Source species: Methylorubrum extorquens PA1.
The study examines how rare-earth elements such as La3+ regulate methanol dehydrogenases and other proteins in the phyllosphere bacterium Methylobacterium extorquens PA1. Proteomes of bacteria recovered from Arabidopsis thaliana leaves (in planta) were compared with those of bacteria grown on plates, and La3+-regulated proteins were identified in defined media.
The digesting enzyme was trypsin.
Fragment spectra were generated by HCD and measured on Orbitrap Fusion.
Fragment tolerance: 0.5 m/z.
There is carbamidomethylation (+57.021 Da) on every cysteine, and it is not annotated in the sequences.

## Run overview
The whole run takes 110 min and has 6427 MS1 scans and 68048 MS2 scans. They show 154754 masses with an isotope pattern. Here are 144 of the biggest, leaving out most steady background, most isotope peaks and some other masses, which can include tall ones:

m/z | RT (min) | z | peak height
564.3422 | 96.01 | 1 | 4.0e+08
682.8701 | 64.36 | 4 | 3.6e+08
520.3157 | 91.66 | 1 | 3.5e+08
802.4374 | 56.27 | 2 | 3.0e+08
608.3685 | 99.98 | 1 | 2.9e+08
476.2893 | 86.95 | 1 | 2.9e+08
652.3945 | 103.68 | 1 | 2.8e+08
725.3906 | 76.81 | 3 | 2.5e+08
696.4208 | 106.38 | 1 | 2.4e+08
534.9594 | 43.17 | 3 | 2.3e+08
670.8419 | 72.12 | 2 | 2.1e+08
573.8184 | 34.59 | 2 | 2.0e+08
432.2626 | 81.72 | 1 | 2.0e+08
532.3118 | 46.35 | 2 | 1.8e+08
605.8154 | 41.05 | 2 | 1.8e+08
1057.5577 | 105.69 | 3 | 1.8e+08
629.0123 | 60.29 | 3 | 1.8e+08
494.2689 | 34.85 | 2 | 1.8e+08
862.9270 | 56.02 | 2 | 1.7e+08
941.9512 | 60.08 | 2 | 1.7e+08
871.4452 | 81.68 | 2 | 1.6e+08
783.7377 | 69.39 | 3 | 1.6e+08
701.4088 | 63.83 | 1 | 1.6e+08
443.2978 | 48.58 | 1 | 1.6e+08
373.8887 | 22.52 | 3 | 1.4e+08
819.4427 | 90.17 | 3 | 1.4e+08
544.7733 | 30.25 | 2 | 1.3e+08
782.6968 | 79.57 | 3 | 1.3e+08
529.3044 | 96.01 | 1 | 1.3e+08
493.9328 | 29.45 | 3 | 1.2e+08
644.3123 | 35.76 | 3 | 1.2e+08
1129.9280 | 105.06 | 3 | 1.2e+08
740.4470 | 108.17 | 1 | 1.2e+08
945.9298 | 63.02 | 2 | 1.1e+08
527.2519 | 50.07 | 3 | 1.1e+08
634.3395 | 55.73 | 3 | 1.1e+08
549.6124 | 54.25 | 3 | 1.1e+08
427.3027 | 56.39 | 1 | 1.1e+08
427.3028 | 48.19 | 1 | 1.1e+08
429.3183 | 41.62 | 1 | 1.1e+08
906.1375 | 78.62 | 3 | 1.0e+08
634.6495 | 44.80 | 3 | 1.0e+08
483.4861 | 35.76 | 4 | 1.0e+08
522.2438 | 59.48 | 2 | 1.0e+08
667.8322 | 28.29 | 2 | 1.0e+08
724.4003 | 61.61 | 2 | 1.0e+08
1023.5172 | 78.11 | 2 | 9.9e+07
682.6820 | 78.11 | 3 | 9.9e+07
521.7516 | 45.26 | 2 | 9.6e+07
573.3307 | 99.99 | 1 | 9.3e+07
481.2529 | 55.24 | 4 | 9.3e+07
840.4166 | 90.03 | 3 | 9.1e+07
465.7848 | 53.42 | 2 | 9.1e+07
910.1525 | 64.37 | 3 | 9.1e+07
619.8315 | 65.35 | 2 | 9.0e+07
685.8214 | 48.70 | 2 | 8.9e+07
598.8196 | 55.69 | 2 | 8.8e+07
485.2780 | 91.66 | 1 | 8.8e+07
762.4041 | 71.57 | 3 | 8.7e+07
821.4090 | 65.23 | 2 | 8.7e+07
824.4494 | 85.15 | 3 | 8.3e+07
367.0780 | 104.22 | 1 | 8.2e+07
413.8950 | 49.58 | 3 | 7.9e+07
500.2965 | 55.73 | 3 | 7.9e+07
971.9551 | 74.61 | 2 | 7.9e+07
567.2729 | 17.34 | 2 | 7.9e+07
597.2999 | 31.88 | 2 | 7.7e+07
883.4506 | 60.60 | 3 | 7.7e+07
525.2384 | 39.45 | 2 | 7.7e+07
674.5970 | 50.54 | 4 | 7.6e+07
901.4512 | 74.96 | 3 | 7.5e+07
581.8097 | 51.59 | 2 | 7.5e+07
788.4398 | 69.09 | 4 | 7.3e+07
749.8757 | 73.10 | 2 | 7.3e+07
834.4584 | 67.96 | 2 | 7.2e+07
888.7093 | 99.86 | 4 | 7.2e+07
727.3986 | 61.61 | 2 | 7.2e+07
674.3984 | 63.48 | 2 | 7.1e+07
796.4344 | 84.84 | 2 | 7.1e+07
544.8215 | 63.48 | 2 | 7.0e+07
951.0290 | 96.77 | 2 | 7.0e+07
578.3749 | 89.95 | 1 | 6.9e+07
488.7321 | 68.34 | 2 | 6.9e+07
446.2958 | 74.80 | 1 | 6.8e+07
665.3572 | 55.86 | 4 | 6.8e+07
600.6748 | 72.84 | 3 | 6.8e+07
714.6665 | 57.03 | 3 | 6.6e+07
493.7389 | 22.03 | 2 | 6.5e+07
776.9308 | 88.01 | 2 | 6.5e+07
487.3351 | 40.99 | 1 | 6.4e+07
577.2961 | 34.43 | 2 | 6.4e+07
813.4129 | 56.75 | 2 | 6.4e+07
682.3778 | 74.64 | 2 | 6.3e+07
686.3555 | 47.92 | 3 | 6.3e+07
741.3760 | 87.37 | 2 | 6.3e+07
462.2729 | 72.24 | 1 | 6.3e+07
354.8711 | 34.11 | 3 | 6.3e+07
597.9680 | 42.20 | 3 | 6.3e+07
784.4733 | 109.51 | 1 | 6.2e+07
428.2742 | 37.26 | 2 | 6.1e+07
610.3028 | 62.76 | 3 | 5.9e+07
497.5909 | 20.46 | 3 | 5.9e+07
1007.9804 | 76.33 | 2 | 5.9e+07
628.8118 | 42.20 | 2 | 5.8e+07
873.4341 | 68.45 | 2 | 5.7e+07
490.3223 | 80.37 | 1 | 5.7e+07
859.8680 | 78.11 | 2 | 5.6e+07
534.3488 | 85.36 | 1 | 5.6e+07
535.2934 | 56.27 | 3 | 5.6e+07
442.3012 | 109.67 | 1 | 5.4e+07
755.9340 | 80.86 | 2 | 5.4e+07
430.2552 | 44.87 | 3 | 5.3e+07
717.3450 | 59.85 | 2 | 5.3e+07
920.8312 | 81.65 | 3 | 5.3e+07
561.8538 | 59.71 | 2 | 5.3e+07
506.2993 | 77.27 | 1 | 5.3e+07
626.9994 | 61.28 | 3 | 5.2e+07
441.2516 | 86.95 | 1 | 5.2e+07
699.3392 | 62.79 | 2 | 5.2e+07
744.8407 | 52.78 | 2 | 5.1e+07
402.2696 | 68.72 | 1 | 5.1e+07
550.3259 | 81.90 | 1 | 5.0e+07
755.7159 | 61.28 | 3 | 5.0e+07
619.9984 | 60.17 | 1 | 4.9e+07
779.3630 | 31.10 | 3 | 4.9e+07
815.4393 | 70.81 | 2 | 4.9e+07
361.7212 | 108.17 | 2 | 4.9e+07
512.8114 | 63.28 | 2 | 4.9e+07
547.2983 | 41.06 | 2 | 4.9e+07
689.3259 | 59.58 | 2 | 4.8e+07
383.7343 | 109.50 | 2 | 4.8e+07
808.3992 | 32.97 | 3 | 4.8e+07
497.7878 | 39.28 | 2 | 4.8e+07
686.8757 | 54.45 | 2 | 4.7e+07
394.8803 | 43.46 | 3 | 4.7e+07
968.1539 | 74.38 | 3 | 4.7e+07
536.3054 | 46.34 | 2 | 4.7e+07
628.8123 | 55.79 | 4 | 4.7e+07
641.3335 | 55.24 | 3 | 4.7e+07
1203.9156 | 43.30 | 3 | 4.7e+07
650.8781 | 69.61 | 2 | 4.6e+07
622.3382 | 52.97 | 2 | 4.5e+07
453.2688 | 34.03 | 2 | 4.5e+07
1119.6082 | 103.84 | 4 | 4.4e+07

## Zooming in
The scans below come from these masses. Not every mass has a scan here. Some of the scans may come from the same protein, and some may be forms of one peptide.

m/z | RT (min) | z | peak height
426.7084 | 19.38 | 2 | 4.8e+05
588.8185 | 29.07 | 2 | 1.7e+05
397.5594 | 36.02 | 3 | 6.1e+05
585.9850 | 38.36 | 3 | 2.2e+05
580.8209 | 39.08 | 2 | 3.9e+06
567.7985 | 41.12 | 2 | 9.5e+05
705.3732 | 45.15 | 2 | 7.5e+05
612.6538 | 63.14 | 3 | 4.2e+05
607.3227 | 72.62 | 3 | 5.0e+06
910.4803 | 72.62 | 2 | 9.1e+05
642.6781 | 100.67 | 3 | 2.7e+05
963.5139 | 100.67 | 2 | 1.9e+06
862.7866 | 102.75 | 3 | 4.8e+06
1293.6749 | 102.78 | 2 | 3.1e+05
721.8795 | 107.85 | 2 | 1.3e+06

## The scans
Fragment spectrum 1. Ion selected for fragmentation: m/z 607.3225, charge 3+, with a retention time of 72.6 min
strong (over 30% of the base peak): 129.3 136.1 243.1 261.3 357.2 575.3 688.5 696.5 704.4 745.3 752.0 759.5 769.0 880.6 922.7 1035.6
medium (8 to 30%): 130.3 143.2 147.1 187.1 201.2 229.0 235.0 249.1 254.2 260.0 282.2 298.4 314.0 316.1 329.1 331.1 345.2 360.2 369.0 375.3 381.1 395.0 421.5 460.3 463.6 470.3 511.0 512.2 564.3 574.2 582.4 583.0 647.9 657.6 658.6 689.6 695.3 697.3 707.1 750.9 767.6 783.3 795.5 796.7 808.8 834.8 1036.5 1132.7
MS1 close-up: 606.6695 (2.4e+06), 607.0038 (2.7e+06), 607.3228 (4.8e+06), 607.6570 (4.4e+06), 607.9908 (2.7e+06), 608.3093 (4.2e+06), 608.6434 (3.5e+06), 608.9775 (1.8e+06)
Peptide: EGLEPMKLYAIDEAIK
Match confidence: very strong
Protein: Large ribosomal subunit protein uL1 (rplA, A9W8M1, Methylorubrum extorquens)
Peak labels: 147.1 y1, 331.1 y3, 460.3 y4, 575.3 y5, 688.5 y6, 759.5 y7, 922.7 y8, 1035.6 y9, 582.4 y10++, 647.9 y11++, 696.5 y12++, 187.1 b2, 1132.7 b10, 745.3 b13++, 282.2 b3-H2O, 136.1 Y immonium, 689.6 y6 M+1, 1036.5 y9 M+1

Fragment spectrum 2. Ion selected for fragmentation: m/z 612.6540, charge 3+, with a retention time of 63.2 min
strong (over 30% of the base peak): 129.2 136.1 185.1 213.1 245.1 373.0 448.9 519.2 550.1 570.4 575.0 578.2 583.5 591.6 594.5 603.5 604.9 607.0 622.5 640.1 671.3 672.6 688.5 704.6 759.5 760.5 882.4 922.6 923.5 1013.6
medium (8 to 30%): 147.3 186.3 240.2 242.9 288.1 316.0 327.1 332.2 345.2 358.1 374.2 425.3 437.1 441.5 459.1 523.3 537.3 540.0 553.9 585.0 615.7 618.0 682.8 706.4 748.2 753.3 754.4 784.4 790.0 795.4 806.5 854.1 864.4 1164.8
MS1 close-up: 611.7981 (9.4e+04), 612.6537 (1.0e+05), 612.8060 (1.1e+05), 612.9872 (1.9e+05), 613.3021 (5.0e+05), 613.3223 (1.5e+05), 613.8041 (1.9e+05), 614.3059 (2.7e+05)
Against scan 1, this peptide measures about 15.99 Da heavier. The peaks in common include that scan's y1, y6, y7 and y8. Shifted by that mass, divided by the ion's charge: that scan's b13++ to 753.3, y12++ to 704.6.
Peptide: EGLEPM[Oxidation]KLYAIDEAIK
Match confidence: very strong
Protein: Large ribosomal subunit protein uL1 (rplA, A9W8M1, Methylorubrum extorquens)
Peak labels: 147.3 y1, 288.1 y5++, 688.5 y6, 759.5 y7, 922.6 y8, 704.6 y12++, 854.1 y15++, 575.0 b10++, 753.3 b13++, 129.2 y1-H2O, 784.4 b7-NH3, 607.0 precursor-H2O+++, 136.1 Y immonium

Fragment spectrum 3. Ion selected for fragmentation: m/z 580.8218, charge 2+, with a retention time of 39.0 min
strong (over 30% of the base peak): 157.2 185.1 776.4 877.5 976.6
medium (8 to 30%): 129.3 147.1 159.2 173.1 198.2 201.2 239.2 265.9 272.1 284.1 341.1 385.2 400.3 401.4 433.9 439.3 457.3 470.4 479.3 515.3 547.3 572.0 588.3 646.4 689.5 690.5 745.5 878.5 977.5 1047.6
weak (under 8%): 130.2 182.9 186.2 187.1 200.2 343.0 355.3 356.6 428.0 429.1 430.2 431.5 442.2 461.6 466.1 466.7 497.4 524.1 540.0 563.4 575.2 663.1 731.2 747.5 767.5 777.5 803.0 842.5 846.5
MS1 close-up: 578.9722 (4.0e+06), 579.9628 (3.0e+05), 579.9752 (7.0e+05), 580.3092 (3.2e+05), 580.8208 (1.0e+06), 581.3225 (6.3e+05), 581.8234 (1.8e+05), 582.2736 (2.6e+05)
Peptide: IAVTSTMGPGVK
Match confidence: very strong
Protein: Large ribosomal subunit protein uL1 (rplA, A9W8M1, Methylorubrum extorquens)
Peak labels: 147.1 y1, 400.3 y4, 457.3 y5, 588.3 y6, 689.5 y7, 776.4 y8, 877.5 y9, 976.6 y10, 1047.6 y11, 185.1 b2, 284.1 b3, 385.2 b4, 515.3 y11-H2O++, 157.2 a2, 439.3 y5-H2O or y9++, 572.0 precursor-H2O++, 690.5 y7 M+1, 777.5 y8 M+1, 878.5 y9 M+1, 977.5 y10 M+1

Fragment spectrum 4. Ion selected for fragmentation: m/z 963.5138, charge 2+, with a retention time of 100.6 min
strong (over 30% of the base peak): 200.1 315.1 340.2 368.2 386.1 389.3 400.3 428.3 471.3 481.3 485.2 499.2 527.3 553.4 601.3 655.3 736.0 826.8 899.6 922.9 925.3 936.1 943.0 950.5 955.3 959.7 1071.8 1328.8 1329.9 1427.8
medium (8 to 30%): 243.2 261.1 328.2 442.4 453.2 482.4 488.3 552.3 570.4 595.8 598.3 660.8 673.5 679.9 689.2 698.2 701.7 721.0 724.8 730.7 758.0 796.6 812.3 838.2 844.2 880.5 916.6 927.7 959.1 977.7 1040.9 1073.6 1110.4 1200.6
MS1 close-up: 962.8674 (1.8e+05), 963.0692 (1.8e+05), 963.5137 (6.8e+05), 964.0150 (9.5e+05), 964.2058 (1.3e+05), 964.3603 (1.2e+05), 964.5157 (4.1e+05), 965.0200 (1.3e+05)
Peptide: AAGADIVGAEDLLEIVQGGK
Match confidence: very strong
Protein: Large ribosomal subunit protein uL1 (rplA, A9W8M1, Methylorubrum extorquens)
Peak labels: 261.1 y3, 389.3 y4, 488.3 y5, 601.3 y6, 1071.8 y10, 1200.6 y11, 1328.8 y13, 1427.8 y14, 200.1 b3, 386.1 b5, 499.2 b6, 598.3 b7, 655.3 b8, 368.2 b5-H2O, 481.3 b6-H2O, 570.4 a7, 243.2 a4 or y3-H2O, 471.3 a6 or y5-NH3, 1329.9 y13 M+1

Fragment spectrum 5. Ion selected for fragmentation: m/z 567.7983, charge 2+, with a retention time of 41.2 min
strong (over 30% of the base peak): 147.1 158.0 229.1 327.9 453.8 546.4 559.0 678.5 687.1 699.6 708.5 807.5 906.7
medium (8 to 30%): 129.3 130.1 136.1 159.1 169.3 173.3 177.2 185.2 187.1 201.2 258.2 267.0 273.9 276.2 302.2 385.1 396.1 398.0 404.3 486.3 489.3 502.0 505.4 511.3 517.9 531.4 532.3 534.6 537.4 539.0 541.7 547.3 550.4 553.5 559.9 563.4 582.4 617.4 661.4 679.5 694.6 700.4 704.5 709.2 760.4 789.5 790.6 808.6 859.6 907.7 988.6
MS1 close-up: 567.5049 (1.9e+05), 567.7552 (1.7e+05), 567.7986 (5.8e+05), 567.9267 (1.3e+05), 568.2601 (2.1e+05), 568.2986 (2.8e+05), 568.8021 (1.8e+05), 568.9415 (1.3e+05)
Peptide: [Carbamyl]-GGAVEFRVEK
Match confidence: strong
Protein: Large ribosomal subunit protein uL1 (rplA, A9W8M1, Methylorubrum extorquens)
Peak labels: 147.1 y1, 276.2 y2, 531.4 y4, 678.5 y5, 807.5 y6, 404.3 y6++, 906.7 y7, 453.8 y7++, 489.3 y8++, 517.9 y9++, 158.0 b2, 229.1 b3, 327.9 b4, 760.4 b7, 859.6 b8, 988.6 b9, 258.2 y2-H2O, 661.4 y5-NH3, 201.2 a3, 559.0 precursor-H2O++, 679.5 y5 M+1, 808.6 y6 M+1, 907.7 y7 M+1

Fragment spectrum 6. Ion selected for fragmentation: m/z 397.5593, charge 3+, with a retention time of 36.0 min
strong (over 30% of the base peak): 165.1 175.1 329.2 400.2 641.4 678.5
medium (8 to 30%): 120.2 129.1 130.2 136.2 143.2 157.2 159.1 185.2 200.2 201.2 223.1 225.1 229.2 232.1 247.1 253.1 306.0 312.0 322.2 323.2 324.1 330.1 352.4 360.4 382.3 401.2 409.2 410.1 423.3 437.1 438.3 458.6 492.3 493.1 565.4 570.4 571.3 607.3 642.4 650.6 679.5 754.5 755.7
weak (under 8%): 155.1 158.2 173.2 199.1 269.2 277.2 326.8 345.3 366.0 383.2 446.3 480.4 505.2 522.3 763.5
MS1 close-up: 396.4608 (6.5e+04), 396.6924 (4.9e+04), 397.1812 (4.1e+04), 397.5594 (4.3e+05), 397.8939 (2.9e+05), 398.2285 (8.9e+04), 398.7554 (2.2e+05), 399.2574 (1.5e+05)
Peptide: LADHLAGIAPGR
Match confidence: very strong
Protein: Decarboxylase, Thiamine pyrophosphate-requiring (TK0001_3364, A0A2N9ARM2, Methylorubrum extorquens)
Peak labels: 175.1 y1, 232.1 y2, 329.2 y3, 165.1 y3++, 400.2 y4, 570.4 y6, 641.4 y7, 754.5 y8, 446.3 y9++, 185.2 b2, 437.1 b4, 678.5 b7, 480.4 b10++, 382.3 y4-H2O, 522.3 a5, 157.2 a2 or y1-H2O, 401.2 y4 M+1, 571.3 y6 M+1, 679.5 b7 M+1

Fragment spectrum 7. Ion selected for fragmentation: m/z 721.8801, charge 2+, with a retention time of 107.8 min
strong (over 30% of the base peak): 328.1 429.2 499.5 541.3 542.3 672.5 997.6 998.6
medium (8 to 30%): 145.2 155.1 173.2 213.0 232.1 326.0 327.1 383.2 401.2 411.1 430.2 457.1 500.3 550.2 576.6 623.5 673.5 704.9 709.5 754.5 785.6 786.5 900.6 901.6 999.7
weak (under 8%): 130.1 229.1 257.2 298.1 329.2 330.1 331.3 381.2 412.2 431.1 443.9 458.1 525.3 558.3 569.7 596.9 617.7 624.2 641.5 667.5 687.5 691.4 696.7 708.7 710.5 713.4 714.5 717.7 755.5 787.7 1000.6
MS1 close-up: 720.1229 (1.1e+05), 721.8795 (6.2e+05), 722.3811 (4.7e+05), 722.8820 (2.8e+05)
Peptide: CIATPDLMPLVGR
Match confidence: very strong
Protein: Large ribosomal subunit protein uL1 (rplA, A9W8M1, Methylorubrum extorquens)
Peak labels: 232.1 y2, 541.3 y5, 672.5 y6, 785.6 y7, 900.6 y8, 997.6 y9, 499.5 y9++, 550.2 y10++, 576.6 y11-H2O++, 525.3 b5-H2O, 542.3 y5 M+1, 673.5 y6 M+1, 786.5 y7 M+1, 901.6 y8 M+1

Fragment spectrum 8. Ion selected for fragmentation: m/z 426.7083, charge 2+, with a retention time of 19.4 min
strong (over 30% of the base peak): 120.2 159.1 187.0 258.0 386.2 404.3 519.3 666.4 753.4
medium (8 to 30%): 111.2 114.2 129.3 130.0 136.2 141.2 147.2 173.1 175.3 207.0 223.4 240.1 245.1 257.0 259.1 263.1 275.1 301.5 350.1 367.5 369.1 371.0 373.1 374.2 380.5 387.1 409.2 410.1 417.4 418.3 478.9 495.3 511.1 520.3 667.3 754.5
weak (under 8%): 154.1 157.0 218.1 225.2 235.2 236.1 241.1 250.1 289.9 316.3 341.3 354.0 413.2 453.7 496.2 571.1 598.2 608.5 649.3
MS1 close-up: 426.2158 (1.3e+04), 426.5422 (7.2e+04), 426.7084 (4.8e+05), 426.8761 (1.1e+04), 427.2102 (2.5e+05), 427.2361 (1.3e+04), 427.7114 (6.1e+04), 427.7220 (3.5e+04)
Peptide: VSFDEQK
Match confidence: very strong
Protein: Large ribosomal subunit protein uL1 (rplA, A9W8M1, Methylorubrum extorquens)
Peak labels: 147.2 y1, 275.1 y2, 404.3 y3, 519.3 y4, 666.4 y5, 753.4 y6, 187.0 b2, 386.2 y3-H2O, 649.3 y5-NH3, 316.3 b3-H2O, 159.1 a2, 120.2 F immonium, 387.1 y3-H2O M+1, 667.3 y5 M+1, 754.5 y6 M+1

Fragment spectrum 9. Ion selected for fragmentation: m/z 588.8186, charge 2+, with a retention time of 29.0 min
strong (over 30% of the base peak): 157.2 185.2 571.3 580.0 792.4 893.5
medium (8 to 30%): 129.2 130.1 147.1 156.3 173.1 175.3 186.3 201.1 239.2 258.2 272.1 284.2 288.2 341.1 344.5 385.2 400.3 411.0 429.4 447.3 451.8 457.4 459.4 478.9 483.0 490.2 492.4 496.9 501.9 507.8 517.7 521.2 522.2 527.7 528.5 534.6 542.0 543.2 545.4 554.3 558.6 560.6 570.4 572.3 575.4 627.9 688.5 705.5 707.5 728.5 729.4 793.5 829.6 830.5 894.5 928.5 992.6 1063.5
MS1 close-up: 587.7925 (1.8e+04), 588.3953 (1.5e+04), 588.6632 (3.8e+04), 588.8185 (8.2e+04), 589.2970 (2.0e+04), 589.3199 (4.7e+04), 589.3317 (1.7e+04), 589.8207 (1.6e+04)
Against scan 3, the neutral mass is about 15.99 Da heavier. The peaks in common include that scan's b2, b3, b4, y1, y4 and y5. Shifted by that mass: that scan's y7 to 705.5, y8 to 792.4, y9 to 893.5, y10 to 992.6, y11 to 1063.5.
Peptide: IAVTSTM[Oxidation]GPGVK
Match confidence: very strong
Protein: Large ribosomal subunit protein uL1 (rplA, A9W8M1, Methylorubrum extorquens)
Peak labels: 147.1 y1, 400.3 y4, 457.4 y5, 705.5 y7, 792.4 y8, 893.5 y9, 447.3 y9++, 992.6 y10, 496.9 y10++, 1063.5 y11, 185.2 b2, 284.2 b3, 385.2 b4, 129.2 y1-H2O, 157.2 a2, 580.0 precursor-H2O++, 793.5 y8 M+1, 894.5 y9 M+1

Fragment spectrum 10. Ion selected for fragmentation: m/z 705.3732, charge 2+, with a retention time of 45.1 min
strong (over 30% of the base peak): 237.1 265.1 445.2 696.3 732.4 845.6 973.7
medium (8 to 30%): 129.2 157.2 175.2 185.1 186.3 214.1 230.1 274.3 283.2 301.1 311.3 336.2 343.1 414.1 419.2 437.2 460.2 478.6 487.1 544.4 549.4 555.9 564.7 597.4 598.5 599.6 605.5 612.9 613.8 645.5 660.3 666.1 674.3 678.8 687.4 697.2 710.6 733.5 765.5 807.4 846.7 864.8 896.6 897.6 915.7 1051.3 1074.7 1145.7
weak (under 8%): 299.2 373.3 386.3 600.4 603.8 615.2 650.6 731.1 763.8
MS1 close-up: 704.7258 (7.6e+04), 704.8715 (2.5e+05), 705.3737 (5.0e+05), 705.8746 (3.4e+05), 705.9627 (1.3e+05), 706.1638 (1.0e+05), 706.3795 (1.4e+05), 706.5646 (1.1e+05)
Peptide: TYATQLSTVGNVR
Match confidence: very strong
Protein: Decarboxylase, Thiamine pyrophosphate-requiring (TK0001_3364, A0A2N9ARM2, Methylorubrum extorquens)
Peak labels: 175.2 y1, 274.3 y2, 445.2 y4, 544.4 y5, 645.5 y6, 732.4 y7, 845.6 y8, 973.7 y9, 1074.7 y10, 1145.7 y11, 265.1 b2, 336.2 b3, 437.2 b4, 765.5 b7, 157.2 y1-H2O, 419.2 b4-H2O, 660.3 b6-H2O, 237.1 a2, 696.3 precursor-H2O++, 733.5 y7 M+1, 846.7 y8 M+1

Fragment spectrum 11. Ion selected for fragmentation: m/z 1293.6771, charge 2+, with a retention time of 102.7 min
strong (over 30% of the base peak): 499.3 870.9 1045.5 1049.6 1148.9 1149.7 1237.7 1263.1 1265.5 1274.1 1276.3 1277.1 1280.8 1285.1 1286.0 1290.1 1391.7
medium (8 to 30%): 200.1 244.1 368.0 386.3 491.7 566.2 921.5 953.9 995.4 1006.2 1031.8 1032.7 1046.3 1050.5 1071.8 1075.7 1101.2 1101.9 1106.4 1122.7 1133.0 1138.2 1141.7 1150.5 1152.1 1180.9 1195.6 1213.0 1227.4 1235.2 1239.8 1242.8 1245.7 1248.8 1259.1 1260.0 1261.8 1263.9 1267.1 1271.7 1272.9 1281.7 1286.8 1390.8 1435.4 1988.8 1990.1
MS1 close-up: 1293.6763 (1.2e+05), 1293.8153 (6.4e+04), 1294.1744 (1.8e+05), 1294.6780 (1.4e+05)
Relative to scan 4, this peptide measures about 660.33 Da heavier. Shared peaks include that scan's b3, b5 and b6. Shifted by that mass: that scan's y3 to 921.5 (y8 here), y4 to 1049.6 (y9 here), y6 to 1261.8 (y11 here).
Peptide: AAGADIVGAEDLLEIVQGGKIEFDR
Match confidence: strong
Protein: Large ribosomal subunit protein uL1 (rplA, A9W8M1, Methylorubrum extorquens)
Peak labels: 566.2 y4, 921.5 y8, 1049.6 y9, 1261.8 y11, 1390.8 y12, 995.4 y18++, 1101.2 y20++, 200.1 b3, 386.3 b5, 499.3 b6, 1075.7 b22++, 1285.1 precursor-H2O++, 1050.5 y9 M+1

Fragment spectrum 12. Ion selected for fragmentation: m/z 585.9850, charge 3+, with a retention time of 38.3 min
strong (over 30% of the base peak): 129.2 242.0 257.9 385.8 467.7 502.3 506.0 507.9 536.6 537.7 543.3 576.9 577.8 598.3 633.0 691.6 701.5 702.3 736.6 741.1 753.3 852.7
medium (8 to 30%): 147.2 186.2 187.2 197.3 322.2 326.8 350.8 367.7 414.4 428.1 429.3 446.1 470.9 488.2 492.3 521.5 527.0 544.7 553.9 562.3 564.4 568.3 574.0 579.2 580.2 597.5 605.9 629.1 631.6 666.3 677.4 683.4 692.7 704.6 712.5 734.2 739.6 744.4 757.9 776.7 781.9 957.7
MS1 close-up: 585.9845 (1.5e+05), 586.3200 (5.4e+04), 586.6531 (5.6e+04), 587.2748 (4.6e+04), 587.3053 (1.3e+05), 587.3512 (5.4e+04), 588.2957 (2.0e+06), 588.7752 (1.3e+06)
Relative to scan 8, the neutral mass is about 903.53 Da heavier. Shared peaks include that scan's y1, y5 and y6.
Peptide: AGIIHAGVGKVSFDEQK
Match confidence: very strong
Protein: Large ribosomal subunit protein uL1 (rplA, A9W8M1, Methylorubrum extorquens)
Peak labels: 147.2 y1, 666.3 y5, 753.3 y6, 852.7 y7, 597.5 y11++, 633.0 y12++, 701.5 y13++, 757.9 y14++, 506.0 y14+++, 129.2 b2, 242.0 b3, 492.3 b5, 502.3 b11++, 580.2 precursor-H2O+++

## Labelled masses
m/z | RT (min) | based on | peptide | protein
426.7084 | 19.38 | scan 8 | VSFDEQK | rplA
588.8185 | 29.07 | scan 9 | IAVTSTM[Oxidation]GPGVK | rplA
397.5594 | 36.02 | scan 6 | LADHLAGIAPGR | Decarboxylase, Thiamine pyrophosphate-requiring (A0A2N9ARM2)
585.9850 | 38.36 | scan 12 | AGIIHAGVGKVSFDEQK | rplA
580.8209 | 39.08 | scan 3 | IAVTSTMGPGVK | rplA
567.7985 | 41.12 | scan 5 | [Carbamyl]-GGAVEFRVEK | rplA
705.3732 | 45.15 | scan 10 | TYATQLSTVGNVR | Decarboxylase, Thiamine pyrophosphate-requiring (A0A2N9ARM2)
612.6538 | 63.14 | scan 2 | EGLEPM[Oxidation]KLYAIDEAIK | rplA
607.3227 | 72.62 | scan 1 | EGLEPMKLYAIDEAIK | rplA
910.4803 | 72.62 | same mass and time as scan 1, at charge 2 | EGLEPMKLYAIDEAIK | rplA
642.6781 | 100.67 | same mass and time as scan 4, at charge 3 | AAGADIVGAEDLLEIVQGGK | rplA
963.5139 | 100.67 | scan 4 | AAGADIVGAEDLLEIVQGGK | rplA
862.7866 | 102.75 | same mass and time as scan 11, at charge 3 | AAGADIVGAEDLLEIVQGGKIEFDR | rplA
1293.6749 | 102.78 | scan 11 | AAGADIVGAEDLLEIVQGGKIEFDR | rplA
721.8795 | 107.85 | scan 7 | CIATPDLMPLVGR | rplA

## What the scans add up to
- Scans 1, 2, 3, 4, 5, 7, 8, 9, 11 and 12: 8 peptides of Large ribosomal subunit protein uL1 (rplA, A9W8M1, Methylorubrum extorquens). These scans cover residues 13-28, 89-126, 158-184 and 212-223 of its 232 residues.
- Scans 6 and 10: 2 peptides of Decarboxylase, Thiamine pyrophosphate-requiring (TK0001_3364, A0A2N9ARM2, Methylorubrum extorquens). These scans cover residues 241-252 and 358-370 of its 603 residues.